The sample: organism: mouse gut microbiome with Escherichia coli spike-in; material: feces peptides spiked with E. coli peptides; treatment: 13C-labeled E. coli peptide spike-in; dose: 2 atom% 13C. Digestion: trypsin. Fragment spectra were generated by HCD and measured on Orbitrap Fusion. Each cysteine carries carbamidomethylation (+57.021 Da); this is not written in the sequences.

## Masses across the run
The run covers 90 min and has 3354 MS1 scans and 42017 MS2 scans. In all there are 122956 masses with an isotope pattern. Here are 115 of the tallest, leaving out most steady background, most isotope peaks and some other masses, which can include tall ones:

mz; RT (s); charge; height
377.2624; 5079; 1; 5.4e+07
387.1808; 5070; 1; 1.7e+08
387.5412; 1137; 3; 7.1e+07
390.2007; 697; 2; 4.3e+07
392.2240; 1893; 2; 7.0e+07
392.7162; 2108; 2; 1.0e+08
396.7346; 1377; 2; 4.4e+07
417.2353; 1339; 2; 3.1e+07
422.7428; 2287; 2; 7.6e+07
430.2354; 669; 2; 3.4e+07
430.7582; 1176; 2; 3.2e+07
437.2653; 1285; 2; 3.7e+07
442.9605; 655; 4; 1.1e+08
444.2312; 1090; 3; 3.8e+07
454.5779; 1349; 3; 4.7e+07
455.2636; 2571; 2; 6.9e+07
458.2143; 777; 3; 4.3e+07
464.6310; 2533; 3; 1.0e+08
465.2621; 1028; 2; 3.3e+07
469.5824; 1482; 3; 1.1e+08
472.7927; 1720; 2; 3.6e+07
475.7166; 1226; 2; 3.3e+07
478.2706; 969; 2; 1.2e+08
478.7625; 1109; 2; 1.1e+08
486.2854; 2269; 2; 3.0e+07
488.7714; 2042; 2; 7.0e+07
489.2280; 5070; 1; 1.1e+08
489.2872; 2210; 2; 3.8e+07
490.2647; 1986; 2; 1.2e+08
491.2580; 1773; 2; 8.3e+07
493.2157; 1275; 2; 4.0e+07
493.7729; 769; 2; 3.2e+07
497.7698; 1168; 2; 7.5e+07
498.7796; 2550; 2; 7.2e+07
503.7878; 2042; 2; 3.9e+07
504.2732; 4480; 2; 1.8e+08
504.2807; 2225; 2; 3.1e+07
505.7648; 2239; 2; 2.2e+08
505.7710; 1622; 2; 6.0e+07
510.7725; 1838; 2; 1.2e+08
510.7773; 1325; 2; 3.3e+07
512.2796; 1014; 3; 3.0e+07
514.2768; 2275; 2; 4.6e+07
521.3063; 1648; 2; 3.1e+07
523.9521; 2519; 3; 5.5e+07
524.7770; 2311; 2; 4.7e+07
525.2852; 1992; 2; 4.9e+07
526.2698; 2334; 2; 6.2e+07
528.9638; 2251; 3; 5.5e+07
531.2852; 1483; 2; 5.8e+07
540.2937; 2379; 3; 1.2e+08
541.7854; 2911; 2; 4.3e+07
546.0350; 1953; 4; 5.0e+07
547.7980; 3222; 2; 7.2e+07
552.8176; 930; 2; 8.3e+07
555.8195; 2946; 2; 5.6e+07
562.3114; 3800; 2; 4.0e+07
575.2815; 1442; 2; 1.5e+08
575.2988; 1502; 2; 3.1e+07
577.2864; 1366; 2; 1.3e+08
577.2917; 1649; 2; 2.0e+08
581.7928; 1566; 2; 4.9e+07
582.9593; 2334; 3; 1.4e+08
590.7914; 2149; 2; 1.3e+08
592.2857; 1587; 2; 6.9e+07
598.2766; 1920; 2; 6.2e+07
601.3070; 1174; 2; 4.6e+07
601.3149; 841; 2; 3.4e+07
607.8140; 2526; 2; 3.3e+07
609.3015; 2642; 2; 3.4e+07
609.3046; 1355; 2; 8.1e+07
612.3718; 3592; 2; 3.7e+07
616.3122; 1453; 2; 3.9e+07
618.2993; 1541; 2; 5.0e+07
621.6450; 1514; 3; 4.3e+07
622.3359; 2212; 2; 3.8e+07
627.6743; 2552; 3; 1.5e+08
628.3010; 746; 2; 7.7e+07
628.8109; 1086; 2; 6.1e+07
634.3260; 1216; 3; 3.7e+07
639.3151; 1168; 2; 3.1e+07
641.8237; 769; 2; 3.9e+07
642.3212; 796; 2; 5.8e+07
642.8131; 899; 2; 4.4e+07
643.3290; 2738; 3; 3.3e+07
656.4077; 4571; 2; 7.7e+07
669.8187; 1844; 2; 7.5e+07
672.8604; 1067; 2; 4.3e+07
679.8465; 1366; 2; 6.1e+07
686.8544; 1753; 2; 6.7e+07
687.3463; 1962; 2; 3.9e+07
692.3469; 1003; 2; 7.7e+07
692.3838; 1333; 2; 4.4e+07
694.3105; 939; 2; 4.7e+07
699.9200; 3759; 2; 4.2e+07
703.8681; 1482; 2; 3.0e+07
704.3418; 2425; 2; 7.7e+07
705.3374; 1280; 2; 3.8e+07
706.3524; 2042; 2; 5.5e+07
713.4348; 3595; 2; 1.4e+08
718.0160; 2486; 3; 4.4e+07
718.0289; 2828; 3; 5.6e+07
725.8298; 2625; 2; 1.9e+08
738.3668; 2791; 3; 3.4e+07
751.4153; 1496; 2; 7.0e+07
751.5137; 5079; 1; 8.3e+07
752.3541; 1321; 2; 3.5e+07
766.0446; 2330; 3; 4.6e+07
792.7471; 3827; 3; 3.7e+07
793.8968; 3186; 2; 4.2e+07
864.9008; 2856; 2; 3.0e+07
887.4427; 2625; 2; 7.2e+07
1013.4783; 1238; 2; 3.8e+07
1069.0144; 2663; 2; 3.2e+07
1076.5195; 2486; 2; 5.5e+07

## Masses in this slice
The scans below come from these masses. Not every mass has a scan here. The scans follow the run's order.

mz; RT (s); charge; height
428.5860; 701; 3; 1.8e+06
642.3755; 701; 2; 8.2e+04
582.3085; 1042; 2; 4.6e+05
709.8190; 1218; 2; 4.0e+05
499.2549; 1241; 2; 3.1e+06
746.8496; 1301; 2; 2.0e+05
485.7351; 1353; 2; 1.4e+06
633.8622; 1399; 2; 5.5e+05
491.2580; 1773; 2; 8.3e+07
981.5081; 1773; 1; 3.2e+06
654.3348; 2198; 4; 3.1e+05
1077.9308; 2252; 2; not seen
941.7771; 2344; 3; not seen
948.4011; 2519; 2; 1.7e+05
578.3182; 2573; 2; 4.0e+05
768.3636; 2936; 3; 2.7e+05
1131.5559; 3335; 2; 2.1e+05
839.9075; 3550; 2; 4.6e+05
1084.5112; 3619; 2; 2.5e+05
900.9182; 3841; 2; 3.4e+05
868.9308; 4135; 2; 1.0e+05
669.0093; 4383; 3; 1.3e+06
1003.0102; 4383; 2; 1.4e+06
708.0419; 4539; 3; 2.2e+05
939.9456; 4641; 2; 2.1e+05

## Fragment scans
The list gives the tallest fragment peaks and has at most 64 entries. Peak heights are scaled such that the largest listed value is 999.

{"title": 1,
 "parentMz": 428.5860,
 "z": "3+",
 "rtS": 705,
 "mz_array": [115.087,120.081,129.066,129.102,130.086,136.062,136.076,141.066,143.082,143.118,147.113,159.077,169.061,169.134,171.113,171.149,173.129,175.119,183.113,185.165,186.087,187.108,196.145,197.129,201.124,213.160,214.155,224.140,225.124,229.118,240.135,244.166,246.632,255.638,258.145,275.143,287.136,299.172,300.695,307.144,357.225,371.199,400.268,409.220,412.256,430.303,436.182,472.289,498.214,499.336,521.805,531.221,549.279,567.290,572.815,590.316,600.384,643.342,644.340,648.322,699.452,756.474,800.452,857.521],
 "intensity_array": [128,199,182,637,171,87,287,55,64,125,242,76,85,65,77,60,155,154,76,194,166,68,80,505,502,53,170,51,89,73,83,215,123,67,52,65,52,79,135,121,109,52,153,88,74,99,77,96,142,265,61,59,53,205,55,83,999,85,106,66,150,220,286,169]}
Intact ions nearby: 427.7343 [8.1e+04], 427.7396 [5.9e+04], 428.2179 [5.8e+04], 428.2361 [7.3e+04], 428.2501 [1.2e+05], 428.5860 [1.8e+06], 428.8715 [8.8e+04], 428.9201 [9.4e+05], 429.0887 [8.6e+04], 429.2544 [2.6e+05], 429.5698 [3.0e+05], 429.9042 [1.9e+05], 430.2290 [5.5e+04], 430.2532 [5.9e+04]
Candidate peptides:
* QIGQTGVTVRPK [0.99]
Peak labels:
y1-H2O 129.102
y1-NH3 130.086
y1 147.113
a2 214.155
b2-H2O 224.140
b2-NH3 225.124
internal-TGV-H2O 240.135
y2 244.166
internal-TGV 258.145
internal-GQT 287.136
b3 299.172
y5 2+ 300.695
internal-TVR 357.225
y3 400.268
b4-H2O 409.220
y4 499.336
y10 2+ 521.805
b6-H2O 567.290
y5 600.384
y6 699.452
y7 756.474
y8 857.521

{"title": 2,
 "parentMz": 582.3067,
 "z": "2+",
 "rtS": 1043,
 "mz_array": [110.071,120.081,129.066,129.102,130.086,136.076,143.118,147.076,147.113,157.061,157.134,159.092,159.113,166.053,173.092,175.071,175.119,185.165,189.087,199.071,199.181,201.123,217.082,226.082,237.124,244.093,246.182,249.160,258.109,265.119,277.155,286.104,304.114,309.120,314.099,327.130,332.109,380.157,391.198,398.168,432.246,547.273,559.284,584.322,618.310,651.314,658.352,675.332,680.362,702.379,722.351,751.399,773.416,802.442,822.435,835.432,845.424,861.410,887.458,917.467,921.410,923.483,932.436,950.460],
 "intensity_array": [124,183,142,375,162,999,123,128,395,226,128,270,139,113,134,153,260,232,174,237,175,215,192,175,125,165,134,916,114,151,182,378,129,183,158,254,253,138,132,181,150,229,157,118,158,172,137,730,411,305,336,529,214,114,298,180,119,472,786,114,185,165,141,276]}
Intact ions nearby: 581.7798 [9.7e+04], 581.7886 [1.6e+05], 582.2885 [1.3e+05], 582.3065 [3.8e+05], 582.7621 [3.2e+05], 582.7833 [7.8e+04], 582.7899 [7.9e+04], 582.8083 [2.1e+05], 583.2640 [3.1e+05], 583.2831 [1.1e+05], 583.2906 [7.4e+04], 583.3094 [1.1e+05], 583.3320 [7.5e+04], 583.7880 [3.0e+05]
Candidate peptides:
* YINAGLEQGAK [0.65]
Peak labels:
y1-H2O 129.102
y1-NH3 130.086
imm Y 136.076
y1 147.113
y2-NH3 201.123
a2 249.160
b2 277.155
b3 391.198
y7 702.379
y8 773.416
y9 887.458

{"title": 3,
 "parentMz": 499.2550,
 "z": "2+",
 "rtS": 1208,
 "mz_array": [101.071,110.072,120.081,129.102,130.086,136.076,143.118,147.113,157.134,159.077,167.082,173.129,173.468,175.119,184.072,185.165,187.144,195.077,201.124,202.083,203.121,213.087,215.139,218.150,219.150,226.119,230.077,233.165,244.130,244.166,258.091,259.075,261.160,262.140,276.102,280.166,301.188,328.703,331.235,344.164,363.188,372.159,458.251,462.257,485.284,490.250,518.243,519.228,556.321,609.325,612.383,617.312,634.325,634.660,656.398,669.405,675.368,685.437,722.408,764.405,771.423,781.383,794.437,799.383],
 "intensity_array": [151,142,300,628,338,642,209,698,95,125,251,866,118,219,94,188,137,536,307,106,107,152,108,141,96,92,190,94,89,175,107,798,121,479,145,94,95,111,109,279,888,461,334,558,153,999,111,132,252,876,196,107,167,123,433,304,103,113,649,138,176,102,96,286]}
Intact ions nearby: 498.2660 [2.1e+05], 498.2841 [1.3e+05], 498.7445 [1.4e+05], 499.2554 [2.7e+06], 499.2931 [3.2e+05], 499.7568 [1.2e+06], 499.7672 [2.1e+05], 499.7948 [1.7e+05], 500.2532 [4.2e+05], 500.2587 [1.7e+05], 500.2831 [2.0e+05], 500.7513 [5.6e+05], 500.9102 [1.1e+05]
Candidate peptides:
* QM[Oxidation]IFVTDK [0.99]
Peak labels:
a1 101.071
imm F 120.081
y1-H2O 129.102
y1-NH3 130.086
y1 147.113
internal-VT-CO 173.129
internal-VT 201.124
internal-IF-CO 233.165
y2-H2O 244.130
b2-H2O 258.091
b2-NH3 259.075
internal-IF 261.160
y2 262.140
b2 276.102
y3 363.188
b3-NH3 372.159
y4 462.257
precursor-H2O 2+ 490.250
b4-H2O 518.243
b4-NH3 519.228
y5 609.325
b5-H2O 617.312
y6 722.408

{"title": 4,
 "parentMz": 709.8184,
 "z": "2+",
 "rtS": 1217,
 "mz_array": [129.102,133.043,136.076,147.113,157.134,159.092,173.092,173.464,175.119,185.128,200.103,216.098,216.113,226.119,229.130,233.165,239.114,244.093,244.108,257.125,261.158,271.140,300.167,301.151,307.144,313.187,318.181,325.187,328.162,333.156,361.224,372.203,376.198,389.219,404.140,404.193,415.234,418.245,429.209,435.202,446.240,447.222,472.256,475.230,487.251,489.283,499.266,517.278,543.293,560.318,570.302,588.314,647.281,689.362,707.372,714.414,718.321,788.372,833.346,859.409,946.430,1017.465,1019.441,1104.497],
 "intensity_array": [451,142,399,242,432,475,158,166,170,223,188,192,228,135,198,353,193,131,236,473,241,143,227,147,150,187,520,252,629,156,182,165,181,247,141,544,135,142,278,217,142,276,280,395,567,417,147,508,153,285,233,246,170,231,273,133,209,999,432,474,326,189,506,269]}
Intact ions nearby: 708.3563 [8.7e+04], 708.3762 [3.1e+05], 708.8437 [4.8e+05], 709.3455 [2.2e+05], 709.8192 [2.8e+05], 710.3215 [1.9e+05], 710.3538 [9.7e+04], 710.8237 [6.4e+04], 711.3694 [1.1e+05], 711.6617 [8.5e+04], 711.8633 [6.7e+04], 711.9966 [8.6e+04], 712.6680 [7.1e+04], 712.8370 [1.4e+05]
Candidate peptides:
* GVGWCAPQQGACK [0.99]
Peak labels:
a2 129.102
imm C(cam) 133.043
y1 147.113
imm W 159.092
y2 307.144
y4 435.202
y7 788.372
y8 859.409
y9 1019.441

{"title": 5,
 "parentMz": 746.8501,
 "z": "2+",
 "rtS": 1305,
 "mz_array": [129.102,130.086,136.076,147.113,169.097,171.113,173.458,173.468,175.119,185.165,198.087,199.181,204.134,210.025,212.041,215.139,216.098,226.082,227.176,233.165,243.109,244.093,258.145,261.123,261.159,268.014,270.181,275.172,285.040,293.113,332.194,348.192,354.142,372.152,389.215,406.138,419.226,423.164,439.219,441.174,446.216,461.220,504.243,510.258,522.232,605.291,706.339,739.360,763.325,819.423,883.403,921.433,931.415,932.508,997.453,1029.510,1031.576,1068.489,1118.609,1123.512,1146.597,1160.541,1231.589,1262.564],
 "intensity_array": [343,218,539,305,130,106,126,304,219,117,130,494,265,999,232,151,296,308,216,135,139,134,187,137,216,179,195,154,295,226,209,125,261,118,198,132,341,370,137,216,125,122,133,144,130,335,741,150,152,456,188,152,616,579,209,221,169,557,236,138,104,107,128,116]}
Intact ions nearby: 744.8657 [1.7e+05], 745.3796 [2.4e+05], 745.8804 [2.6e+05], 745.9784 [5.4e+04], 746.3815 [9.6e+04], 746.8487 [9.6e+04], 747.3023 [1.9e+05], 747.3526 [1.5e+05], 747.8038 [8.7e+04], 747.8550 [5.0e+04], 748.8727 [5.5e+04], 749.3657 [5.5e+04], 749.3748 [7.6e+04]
Candidate peptides:
* YPAMAQENNIQGR as its M+1 isotope [0.30]
* YM[Oxidation]ECKRIYEGK [0.10]
Peak labels, taking the likeliest candidate:
imm Y 136.076
y1 175.119
b2-H2O 243.109
b2 261.123
y9 1029.510
y10 1160.541
y11 1231.589

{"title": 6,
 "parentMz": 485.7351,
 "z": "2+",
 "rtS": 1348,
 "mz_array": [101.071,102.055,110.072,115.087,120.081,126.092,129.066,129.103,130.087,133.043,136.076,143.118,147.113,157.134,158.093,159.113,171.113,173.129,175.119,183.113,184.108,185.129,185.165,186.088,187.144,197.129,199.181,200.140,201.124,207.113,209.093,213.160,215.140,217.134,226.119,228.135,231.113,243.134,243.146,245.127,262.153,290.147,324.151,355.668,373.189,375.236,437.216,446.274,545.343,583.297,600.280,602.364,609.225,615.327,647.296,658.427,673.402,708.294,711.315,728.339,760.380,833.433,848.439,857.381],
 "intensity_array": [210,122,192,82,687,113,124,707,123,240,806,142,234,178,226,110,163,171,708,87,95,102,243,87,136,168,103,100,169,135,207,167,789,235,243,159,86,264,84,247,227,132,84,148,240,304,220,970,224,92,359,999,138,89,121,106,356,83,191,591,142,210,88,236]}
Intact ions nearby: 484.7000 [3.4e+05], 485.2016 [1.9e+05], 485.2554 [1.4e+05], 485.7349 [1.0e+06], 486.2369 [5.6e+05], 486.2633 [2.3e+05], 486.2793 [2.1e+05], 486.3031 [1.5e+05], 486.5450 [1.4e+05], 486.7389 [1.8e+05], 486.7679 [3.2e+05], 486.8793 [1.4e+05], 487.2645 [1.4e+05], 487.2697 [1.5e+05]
Candidate peptides:
* LEQYFDR [0.95]
Peak labels:
imm Q 101.071
imm E 102.055
imm F 120.081
imm Y 136.076
y1-NH3 158.093
y1 175.119
a2 215.140
b2 243.134
y2 290.147
y5-H2O 2+ 355.668
y3 437.216
y4 600.280
y5-NH3 711.315
y5 728.339
y6 857.381

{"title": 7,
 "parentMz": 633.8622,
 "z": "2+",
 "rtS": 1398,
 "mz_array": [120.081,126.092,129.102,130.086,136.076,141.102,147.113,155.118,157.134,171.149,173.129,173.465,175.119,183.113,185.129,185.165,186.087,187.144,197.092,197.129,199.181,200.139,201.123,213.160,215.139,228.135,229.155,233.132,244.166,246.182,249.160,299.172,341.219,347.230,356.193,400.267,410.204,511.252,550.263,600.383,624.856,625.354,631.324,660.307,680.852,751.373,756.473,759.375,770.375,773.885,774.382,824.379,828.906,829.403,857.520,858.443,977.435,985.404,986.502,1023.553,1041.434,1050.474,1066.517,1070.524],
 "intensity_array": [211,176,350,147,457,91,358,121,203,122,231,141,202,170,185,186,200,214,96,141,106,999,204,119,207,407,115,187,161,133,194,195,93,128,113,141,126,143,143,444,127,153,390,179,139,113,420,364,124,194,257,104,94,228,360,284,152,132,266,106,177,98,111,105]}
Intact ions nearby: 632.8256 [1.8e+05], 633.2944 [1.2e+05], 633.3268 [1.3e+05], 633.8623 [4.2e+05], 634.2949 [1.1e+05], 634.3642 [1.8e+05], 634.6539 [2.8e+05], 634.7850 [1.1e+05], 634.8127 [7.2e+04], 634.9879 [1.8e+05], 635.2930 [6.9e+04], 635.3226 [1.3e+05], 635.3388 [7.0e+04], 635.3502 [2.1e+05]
Against scan 1, the neutral mass is about 17.03 Da lighter. The peaks in common include that scan's y1, y2, y3, y5, y7 and y8.
Candidate peptides:
* [Gln->pyro-Glu]-QIGQTGVTVRPK [0.99]
Peak labels:
y1-H2O 129.102
y1-NH3 130.086
y1 147.113
a2 197.129
y2 244.166
internal-IGQ 299.172
y3 400.267
b4 410.204
b5 511.252
b6-H2O 550.263
y5 600.383
precursor-H2O 2+ 624.856
precursor-NH3 2+ 625.354
y7 756.473
y8 857.520
b10 1023.553

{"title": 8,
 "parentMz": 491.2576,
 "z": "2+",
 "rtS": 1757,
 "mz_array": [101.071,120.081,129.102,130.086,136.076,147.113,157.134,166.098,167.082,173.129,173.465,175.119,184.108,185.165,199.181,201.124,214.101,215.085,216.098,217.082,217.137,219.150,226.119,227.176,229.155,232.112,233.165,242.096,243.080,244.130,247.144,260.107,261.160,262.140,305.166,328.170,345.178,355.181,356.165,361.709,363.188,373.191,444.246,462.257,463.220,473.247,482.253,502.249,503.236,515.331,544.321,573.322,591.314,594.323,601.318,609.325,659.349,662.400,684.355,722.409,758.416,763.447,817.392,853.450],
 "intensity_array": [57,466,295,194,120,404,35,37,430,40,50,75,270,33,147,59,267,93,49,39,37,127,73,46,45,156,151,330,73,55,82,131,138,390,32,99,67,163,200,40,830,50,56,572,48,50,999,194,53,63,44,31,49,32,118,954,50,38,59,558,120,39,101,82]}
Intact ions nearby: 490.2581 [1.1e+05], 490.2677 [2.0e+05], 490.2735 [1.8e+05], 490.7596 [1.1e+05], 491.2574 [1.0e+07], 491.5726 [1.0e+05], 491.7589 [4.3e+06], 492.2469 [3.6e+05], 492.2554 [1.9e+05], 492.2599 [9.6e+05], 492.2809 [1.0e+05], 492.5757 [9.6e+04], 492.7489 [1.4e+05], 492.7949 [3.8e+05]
Compared with scan 3, this peptide measures about 15.99 Da lighter. Shared peaks include scan 3's y1, y2, y3, y4, y5 and y6. Moved by the same mass: scan 3's b2 to 260.107.
Candidate peptides:
* QMIFVTDK [0.99]
Peak labels:
a1 101.071
imm F 120.081
y1-H2O 129.102
y1-NH3 130.086
y1 147.113
internal-VT-CO 173.129
internal-VT 201.124
internal-TD 217.082
internal-FV-CO 219.150
a2 232.112
internal-IF-CO 233.165
b2-H2O 242.096
b2-NH3 243.080
y2-H2O 244.130
internal-FV 247.144
b2 260.107
internal-IF 261.160
y2 262.140
y5 2+ 305.166
y3-H2O 345.178
b3-H2O 355.181
b3-NH3 356.165
y6 2+ 361.709
y3 363.188
b3 373.191
y4-H2O 444.246
y4 462.257
internal-FVTD 463.220
precursor-H2O 2+ 482.253
b4-H2O 502.249
b4-NH3 503.236
y5-H2O 591.314
b5-H2O 601.318
y5 609.325
y6 722.409
b7-H2O 817.392
y7 853.450

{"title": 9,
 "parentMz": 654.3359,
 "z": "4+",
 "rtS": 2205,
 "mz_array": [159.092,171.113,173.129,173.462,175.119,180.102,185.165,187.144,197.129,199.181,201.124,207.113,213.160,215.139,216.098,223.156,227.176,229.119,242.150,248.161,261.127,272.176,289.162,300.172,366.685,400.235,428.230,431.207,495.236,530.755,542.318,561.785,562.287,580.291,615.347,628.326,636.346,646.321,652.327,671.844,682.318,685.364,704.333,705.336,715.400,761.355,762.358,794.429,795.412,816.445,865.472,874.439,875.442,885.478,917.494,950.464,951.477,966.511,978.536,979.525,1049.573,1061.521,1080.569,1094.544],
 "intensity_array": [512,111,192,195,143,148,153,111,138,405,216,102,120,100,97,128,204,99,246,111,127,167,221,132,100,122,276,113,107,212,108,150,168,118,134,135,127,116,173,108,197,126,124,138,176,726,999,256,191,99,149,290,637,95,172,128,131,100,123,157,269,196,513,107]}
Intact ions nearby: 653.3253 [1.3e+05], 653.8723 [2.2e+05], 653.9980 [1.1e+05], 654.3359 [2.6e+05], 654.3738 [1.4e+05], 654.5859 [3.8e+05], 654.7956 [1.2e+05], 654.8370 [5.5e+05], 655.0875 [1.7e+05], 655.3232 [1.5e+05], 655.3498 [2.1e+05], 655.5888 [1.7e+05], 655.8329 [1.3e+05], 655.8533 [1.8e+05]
Candidate peptides:
* HIVMHNEQAVISPSWSIHSGVGTK [0.90]
Peak labels:
imm W 159.092
a2 223.156
y2 248.161
b6 2+ 366.685
b7 2+ 431.207
b8 2+ 495.236
b9 2+ 530.755
b10 2+ 580.291
y12 2+ 628.326
y13 2+ 671.844
y7 685.364
y9 885.478

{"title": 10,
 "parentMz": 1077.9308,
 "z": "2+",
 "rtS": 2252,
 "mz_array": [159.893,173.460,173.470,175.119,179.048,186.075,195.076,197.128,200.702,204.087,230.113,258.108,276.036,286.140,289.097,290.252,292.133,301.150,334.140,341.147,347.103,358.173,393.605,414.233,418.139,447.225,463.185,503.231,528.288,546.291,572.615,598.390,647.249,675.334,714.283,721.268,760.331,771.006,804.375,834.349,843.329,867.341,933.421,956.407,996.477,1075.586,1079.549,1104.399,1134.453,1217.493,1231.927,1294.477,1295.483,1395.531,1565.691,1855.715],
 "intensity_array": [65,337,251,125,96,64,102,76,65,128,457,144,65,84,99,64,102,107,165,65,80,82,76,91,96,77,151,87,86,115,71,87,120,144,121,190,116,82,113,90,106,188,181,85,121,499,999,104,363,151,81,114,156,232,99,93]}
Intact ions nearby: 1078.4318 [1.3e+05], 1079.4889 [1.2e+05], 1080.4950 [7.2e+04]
Candidate peptides:
* TQAGCEITCPDNSHYELC [0.99]
Peak labels:
y1 179.048
b2 230.113
internal-AGC 289.097
y2 292.133
b3 301.150
b4-NH3 341.147
internal-GCE 347.103
b4 358.173
internal-AGCE 418.139
b6 647.249
internal-PDNSHY 714.283
b7 760.331
y9 1134.453
y10 1294.477
y10 isotope 1295.483
y11 1395.531

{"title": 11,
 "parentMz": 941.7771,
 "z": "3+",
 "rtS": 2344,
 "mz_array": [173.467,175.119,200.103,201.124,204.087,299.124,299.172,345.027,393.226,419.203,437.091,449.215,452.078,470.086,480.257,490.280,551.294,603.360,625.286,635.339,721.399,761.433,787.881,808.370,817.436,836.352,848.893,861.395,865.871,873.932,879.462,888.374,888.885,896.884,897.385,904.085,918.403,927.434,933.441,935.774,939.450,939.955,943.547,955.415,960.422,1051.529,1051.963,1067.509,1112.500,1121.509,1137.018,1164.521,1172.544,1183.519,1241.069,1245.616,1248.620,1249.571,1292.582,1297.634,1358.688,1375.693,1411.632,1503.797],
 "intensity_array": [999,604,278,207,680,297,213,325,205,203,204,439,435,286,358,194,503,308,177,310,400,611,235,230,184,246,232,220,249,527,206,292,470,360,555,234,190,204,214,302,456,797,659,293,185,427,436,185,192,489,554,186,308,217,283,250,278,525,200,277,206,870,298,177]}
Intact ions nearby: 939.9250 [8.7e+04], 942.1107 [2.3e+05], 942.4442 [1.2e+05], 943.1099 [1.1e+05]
Candidate peptides:
* IGATHAGISVGEDGATHQCNEDIALMR [0.90]
Peak labels:
y1 175.119
b5 480.257
y4 490.280
b6 551.294
y5 603.360
y10 2+ 625.286
b8 721.399
b17 2+ 787.881
y14 2+ 808.370
y24 3+ 861.395
y26 3+ 904.085
precursor-H2O 3+ 935.774
y19 2+ 1051.963
y9 1121.509
y21 2+ 1137.018
y22 2+ 1172.544
y23 2+ 1241.069
y10 1249.571

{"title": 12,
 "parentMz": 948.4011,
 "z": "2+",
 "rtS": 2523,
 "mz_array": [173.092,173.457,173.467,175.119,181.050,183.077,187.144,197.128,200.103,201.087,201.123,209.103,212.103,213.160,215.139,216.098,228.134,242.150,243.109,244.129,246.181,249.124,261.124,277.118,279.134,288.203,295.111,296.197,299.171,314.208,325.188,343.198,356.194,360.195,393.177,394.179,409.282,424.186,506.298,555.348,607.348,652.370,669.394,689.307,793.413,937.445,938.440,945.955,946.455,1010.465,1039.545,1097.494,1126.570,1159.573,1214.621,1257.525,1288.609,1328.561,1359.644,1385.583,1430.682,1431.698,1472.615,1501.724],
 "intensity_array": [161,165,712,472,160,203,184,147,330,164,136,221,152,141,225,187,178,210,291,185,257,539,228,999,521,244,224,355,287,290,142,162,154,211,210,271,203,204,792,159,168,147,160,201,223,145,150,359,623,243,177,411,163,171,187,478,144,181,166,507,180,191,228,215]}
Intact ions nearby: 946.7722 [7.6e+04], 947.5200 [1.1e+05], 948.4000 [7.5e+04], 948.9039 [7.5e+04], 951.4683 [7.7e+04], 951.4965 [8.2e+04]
Candidate peptides:
* FEFSGACSGCGETPYVK [0.99]
Peak labels:
internal-SGA 216.098
y2 246.181
a2 249.124
b2 277.118
internal-PYV 360.195
b3 424.186
y4 506.298
y5 607.348
y7 793.413
y9 1010.465
y10 1097.494
y11 1257.525
y12 1328.561
y13 1385.583
y14 1472.615

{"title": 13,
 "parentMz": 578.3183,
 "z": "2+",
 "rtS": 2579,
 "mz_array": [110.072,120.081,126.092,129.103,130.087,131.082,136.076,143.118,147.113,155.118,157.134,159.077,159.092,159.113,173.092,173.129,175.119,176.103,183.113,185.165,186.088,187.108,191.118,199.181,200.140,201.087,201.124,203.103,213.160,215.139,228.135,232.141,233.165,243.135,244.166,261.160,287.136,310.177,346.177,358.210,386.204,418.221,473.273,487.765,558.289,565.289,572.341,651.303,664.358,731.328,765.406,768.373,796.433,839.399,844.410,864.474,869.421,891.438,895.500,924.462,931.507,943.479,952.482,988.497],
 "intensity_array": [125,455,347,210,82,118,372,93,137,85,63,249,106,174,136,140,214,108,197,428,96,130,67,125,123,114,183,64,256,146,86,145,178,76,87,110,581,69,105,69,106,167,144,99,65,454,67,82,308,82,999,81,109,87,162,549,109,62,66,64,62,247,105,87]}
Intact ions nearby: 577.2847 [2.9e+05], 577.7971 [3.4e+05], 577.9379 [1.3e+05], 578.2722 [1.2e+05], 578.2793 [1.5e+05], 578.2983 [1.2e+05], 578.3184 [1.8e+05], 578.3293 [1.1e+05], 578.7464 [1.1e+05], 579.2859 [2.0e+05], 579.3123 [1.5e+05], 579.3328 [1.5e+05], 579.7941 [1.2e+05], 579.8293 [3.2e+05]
Candidate peptides:
* VLVIEYEYK [0.85]
Peak labels:
y1-H2O 129.103
y1-NH3 130.087
imm Y 136.076
y1 147.113
a2 185.165
b2 213.160
y2 310.177
y5 731.328
y6 844.410
y7 943.479

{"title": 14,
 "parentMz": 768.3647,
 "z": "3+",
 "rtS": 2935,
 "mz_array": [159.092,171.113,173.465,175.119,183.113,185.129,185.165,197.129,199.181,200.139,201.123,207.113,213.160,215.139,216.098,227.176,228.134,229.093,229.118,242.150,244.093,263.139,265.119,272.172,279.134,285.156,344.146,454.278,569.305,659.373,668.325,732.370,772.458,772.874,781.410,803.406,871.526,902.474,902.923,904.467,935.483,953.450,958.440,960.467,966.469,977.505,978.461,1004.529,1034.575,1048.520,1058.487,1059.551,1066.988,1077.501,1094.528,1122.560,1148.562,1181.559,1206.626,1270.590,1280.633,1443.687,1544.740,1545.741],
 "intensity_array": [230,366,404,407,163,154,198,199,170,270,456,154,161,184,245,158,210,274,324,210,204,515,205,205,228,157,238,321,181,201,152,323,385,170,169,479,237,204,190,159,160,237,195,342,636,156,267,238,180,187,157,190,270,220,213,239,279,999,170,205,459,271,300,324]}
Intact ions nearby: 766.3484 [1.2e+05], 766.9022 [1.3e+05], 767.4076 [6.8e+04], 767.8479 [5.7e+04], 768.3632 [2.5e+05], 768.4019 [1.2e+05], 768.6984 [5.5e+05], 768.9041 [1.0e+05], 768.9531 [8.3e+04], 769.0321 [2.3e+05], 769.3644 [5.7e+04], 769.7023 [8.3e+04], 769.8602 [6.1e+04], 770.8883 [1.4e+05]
Candidate peptides:
* AVNNTCVTYVSQYAYDHGIK [0.99]
Peak labels:
b2 171.113
b3 285.156
y4 454.278
y5 569.305
y6 732.370
y13 2+ 772.874
y7 803.406
y8 966.469
y18-NH3 2+ 1058.487
y18 2+ 1066.988
y9-NH3 1077.501
y9 1094.528
y10 1181.559
y11 1280.633
y12 1443.687
y13 1544.740
y13 isotope 1545.741

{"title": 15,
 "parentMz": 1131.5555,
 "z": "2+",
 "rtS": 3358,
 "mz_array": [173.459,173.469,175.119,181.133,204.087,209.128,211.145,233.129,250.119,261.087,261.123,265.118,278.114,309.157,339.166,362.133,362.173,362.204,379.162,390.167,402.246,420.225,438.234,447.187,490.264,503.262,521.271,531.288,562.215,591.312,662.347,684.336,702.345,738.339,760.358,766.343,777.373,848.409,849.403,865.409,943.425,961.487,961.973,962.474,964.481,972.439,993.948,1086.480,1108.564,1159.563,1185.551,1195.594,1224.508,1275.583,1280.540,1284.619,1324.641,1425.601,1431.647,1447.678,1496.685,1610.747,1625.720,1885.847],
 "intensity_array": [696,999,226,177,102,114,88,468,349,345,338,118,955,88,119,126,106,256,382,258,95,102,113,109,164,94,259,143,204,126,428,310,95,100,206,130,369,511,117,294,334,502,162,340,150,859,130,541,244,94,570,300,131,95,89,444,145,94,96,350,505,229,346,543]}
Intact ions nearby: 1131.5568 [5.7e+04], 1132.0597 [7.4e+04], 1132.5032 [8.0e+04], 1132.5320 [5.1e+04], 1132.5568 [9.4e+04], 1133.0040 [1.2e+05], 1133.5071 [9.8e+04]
Candidate peptides: unassigned

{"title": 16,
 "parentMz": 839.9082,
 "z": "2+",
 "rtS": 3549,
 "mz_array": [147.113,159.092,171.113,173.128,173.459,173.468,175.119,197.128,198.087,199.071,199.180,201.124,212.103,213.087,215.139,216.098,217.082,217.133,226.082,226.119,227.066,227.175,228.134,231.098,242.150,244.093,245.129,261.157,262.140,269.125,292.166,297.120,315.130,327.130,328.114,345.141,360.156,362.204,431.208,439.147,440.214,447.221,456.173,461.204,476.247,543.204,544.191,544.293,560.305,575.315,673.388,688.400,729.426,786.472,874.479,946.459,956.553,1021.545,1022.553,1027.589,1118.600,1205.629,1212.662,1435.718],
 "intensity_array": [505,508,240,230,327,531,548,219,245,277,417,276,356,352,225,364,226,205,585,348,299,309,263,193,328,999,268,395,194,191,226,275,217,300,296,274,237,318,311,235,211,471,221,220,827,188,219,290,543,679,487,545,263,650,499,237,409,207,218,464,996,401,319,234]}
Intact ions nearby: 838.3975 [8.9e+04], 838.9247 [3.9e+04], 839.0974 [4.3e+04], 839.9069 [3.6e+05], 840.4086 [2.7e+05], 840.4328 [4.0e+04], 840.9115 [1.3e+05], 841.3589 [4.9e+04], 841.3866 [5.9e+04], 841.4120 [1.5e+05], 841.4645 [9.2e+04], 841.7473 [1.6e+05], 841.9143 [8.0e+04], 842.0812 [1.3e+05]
Candidate peptides:
* QDTESPFWLVNTNK [0.99]
Peak labels:
y1 147.113
imm W 159.092
internal-DT-H2O 199.071
internal-TE-H2O 213.087
a2 216.098
internal-DT 217.082
internal-PF-CO 217.133
b2-H2O 226.082
b2-NH3 227.066
internal-TE 231.098
b2 244.093
internal-PF 245.129
y2 261.157
b3-H2O 327.130
b3-NH3 328.114
b3 345.141
y3 362.204
internal-PFW 431.208
b4-H2O 456.173
internal-ESPF 461.204
y4 476.247
b5-H2O 543.204
b5-NH3 544.191
internal-PFWL 544.293
y5 575.315
y6 688.400
y7 874.479
y8 1021.545
y8 isotope 1022.553
y9 1118.600
y10 1205.629
y12 1435.718

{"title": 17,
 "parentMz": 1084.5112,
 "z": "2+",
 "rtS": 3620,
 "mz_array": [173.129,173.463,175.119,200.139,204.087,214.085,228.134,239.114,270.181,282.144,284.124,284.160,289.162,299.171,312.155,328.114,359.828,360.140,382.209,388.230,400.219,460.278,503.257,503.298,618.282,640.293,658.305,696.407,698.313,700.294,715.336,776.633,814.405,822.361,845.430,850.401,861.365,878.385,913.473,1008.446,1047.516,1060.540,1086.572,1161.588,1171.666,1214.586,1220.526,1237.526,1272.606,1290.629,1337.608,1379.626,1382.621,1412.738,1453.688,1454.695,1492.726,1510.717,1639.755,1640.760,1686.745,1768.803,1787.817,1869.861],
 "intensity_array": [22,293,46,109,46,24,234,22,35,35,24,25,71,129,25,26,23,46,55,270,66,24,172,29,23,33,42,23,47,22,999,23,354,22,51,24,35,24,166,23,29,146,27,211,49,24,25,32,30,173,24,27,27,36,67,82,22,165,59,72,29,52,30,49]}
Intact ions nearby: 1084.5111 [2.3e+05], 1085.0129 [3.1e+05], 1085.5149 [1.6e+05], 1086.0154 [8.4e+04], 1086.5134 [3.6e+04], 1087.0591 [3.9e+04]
Candidate peptides: not identified

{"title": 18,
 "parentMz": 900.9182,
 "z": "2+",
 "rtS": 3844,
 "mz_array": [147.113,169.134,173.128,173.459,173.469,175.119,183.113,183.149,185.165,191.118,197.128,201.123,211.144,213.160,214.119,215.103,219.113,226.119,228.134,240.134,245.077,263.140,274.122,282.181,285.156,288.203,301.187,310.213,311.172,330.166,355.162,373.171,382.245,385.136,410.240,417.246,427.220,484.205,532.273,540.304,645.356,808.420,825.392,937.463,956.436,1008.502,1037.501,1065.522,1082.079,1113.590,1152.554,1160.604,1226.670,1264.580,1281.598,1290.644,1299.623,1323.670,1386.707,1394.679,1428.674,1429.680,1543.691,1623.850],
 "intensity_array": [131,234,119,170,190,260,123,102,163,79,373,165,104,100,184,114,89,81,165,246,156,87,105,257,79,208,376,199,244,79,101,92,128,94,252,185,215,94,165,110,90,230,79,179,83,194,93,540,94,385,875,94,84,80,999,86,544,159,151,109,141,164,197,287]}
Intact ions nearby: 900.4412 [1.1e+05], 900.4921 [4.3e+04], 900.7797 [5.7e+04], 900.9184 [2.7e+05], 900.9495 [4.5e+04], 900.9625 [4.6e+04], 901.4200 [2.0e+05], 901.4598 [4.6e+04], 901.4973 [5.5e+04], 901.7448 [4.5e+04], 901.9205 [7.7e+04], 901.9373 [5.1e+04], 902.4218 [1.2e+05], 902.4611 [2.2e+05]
Candidate peptides:
* GTVDEFSGAEYIDELR [0.99]
Peak labels:
internal-TV-CO 173.128
y1 175.119
internal-TV-H2O 183.113
internal-TV 201.123
internal-VD 215.103
b3-H2O 240.134
internal-DE 245.077
y2 288.203
b4-H2O 355.162
b4 373.171
y3 417.246
b5-H2O 484.205
y4 532.273
y5 645.356
y6 808.420
y7 937.463
y8 1008.502
y9 1065.522
y10 1152.554
y11 1299.623
y12 1428.674
y12 isotope 1429.680
y13 1543.691

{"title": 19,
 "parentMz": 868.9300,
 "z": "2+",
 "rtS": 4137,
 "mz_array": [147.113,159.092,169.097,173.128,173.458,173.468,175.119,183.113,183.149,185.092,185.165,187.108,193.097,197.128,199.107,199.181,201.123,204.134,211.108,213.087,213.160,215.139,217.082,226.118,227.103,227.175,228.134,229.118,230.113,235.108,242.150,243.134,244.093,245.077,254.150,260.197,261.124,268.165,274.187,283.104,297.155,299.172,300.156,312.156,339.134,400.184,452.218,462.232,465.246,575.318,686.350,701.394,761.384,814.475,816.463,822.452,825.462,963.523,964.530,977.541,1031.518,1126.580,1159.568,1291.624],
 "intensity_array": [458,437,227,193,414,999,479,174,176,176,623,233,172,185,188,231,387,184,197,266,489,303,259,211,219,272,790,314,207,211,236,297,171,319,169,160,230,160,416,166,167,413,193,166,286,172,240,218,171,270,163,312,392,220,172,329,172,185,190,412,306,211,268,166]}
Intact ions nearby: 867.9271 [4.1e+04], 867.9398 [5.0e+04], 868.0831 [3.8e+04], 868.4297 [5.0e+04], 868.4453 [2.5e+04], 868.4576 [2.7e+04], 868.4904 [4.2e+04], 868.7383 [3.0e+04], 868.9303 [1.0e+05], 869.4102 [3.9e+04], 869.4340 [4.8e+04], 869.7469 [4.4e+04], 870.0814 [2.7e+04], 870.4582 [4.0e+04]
Candidate peptides:
* VQAFMNDLNQELWK as its M+1 isotope [0.60]
Peak labels:
y1 147.113
imm W 159.092
b2-NH3 211.108
b2 228.134
b3 299.172
y4 575.318
y5-NH3 686.350
y9 1159.568

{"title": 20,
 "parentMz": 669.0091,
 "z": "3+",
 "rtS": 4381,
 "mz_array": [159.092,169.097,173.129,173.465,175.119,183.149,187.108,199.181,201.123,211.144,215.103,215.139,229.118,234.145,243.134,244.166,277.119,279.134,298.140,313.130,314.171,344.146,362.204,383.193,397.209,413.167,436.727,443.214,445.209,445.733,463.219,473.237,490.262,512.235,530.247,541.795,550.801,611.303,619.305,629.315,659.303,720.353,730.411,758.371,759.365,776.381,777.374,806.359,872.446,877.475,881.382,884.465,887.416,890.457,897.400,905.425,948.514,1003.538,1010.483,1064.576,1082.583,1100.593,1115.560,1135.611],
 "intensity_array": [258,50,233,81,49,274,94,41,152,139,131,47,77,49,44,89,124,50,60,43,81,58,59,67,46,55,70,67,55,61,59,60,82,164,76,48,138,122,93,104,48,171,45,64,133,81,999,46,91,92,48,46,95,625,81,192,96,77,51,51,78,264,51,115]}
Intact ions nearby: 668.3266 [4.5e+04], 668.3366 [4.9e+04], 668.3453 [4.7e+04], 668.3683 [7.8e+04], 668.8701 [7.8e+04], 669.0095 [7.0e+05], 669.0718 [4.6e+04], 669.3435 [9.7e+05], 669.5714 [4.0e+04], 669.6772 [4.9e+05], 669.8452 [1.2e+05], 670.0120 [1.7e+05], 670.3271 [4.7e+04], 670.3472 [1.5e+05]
Candidate peptides:
* VDVESVFEPIIGTEQQSK [0.99]
Peak labels:
internal-PI-CO 183.149
a2 187.108
internal-VE-CO 201.123
internal-PI 211.144
b2 215.103
internal-VE 229.118
y2 234.145
internal-FE 277.119
b3 314.171
internal-DVE 344.146
y3 362.204
y8-H2O 2+ 436.727
b4 443.214
y8 2+ 445.733
internal-ESVF 463.219
y4-NH3 473.237
y4 490.262
b5-H2O 512.235
b5 530.247
y10-H2O 2+ 541.795
y10 2+ 550.801
b6-H2O 611.303
y5 619.305
b6 629.315
y6 720.353
b7-H2O 758.371
y7-H2O 759.365
b7 776.381
y7 777.374
y8-H2O 872.446
b8-H2O 887.416
y8 890.457
b8 905.425
y9 1003.538
y10-H2O 1082.583
y10 1100.593
b10 1115.560

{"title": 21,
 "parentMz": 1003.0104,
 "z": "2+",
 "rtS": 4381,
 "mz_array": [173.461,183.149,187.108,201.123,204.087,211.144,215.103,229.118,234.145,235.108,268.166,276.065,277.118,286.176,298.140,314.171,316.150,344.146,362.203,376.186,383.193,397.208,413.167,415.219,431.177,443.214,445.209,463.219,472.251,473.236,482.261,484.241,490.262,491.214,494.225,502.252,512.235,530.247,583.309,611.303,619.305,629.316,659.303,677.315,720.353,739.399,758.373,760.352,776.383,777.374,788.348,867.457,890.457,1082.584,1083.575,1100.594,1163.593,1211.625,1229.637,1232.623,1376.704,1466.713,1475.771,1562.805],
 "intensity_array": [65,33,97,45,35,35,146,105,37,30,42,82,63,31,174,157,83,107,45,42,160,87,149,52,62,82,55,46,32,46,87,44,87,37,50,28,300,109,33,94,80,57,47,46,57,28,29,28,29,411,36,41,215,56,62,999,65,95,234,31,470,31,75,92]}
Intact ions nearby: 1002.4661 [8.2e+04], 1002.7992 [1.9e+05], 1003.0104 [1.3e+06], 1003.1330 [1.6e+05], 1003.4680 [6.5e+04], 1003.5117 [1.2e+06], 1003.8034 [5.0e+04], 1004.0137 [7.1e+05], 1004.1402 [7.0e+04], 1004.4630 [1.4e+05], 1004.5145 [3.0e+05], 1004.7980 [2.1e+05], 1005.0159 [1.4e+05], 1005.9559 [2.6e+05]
Same neutral mass as scan 20, at another charge and at about the same time. Shared peaks include that scan's y2, y3, y4, y5, y6, y7, y8 and y10.
Candidate peptides:
* VDVESVFEPIIGTEQQSK [0.99]
Peak labels:
internal-PI-CO 183.149
a2 187.108
internal-VE-CO 201.123
internal-PI 211.144
b2 215.103
internal-VE 229.118
y2 234.145
internal-FE 277.118
a3 286.176
internal-VES-H2O 298.140
b3 314.171
internal-VES 316.150
internal-DVE 344.146
y3 362.203
internal-VFE 376.186
a4 415.219
internal-DVES 431.177
b4 443.214
internal-ESVF 463.219
y4-H2O 472.251
y4-NH3 473.236
y4 490.262
a5 502.252
b5-H2O 512.235
b5 530.247
b6-H2O 611.303
y5 619.305
b6 629.316
y6 720.353
b7-H2O 758.373
y7-NH3 760.352
b7 776.383
y7 777.374
y8 890.457
y10-H2O 1082.584
y10-NH3 1083.575
y10 1100.594
y11-H2O 1211.625
y11 1229.637
y12 1376.704
y13 1475.771
y14 1562.805

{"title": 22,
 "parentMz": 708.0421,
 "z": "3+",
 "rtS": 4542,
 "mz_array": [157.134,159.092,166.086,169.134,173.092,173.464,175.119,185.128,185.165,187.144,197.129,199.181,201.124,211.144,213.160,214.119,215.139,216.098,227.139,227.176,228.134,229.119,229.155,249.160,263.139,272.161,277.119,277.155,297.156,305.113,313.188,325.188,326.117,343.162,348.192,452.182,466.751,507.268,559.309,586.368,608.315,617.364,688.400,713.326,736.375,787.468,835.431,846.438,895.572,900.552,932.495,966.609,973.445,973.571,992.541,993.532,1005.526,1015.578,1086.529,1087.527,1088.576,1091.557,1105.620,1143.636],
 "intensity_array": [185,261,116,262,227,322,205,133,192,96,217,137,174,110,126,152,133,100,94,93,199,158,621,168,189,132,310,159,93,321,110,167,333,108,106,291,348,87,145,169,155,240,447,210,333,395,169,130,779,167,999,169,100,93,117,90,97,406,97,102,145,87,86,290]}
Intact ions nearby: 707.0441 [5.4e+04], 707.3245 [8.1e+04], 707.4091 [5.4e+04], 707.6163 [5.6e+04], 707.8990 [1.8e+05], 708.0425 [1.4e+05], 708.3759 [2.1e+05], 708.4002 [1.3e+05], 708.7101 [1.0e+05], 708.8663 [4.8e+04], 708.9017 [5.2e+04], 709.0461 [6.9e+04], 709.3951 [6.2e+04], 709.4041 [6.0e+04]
Candidate peptides:
* ALFTAIMNTAGVPVQTFANR [0.99]
Peak labels:
a2 157.134
y1 175.119
b2 185.128
internal-AGV 228.134
internal-PVQ 325.188
y8 2+ 466.751
y4 507.268
y5 608.315
b6 617.364
y6 736.375
y8 932.495
y10 1088.576
b11 1091.557

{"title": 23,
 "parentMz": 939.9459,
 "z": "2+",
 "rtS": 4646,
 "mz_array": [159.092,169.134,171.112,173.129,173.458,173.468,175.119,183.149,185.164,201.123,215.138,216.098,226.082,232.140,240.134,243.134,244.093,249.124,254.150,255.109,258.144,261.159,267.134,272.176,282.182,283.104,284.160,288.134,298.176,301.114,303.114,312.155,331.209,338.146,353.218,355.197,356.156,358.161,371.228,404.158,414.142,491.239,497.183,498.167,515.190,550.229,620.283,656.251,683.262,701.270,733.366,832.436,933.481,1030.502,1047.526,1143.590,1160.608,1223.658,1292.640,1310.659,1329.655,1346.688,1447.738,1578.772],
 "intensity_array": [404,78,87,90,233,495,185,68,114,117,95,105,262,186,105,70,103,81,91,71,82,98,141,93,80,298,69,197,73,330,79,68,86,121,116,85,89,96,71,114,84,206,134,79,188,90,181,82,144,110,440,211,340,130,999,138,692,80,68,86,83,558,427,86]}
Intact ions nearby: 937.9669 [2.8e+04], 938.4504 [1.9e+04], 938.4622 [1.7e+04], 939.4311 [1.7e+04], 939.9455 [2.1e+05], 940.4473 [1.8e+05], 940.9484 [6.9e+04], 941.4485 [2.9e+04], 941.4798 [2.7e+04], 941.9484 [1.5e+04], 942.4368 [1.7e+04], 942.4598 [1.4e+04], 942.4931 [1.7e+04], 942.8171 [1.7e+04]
Candidate peptides:
* ENGMTWINTVIECVGR [0.99]
Peak labels:
imm W 159.092
internal-TV-CO 173.129
y1 175.119
internal-TV 201.123
internal-IE-CO 215.138
a2 216.098
b2-H2O 226.082
y2 232.140
internal-IE 243.134
b2 244.093
b3-H2O 283.104
internal-TW 288.134
b3 301.114
internal-NGM 303.114
y3 331.209
internal-NGMT 404.158
b4-H2O 414.142
y4 491.239
b5-H2O 515.190
y5 620.283
b6-H2O 701.270
y6 733.366
y7 832.436
y8 933.481
y9-NH3 1030.502
y9 1047.526
y10-NH3 1143.590
y10 1160.608
y11-NH3 1329.655
y11 1346.688
y12 1447.738
y13 1578.772

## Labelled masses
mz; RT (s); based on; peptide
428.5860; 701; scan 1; QIGQTGVTVRPK
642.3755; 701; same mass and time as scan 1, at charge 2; QIGQTGVTVRPK
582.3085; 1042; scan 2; YINAGLEQGAK (uncertain)
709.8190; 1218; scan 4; GVGWCAPQQGACK
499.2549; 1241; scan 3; QM[Oxidation]IFVTDK
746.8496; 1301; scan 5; YPAMAQENNIQGR as its M+1 isotope (only a guess)
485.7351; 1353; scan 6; LEQYFDR
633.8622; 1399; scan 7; [Gln->pyro-Glu]-QIGQTGVTVRPK
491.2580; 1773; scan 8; QMIFVTDK
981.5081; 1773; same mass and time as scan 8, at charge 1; QMIFVTDK
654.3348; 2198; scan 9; HIVMHNEQAVISPSWSIHSGVGTK
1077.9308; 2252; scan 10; TQAGCEITCPDNSHYELC
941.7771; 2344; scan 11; IGATHAGISVGEDGATHQCNEDIALMR
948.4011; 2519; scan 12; FEFSGACSGCGETPYVK
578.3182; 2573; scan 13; VLVIEYEYK
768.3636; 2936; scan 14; AVNNTCVTYVSQYAYDHGIK
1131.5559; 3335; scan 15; unknown
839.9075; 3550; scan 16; QDTESPFWLVNTNK
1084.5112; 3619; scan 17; unknown
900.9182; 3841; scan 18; GTVDEFSGAEYIDELR
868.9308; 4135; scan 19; VQAFMNDLNQELWK as its M+1 isotope (uncertain)
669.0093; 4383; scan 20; VDVESVFEPIIGTEQQSK
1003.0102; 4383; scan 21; VDVESVFEPIIGTEQQSK
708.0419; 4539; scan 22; ALFTAIMNTAGVPVQTFANR
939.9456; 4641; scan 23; ENGMTWINTVIECVGR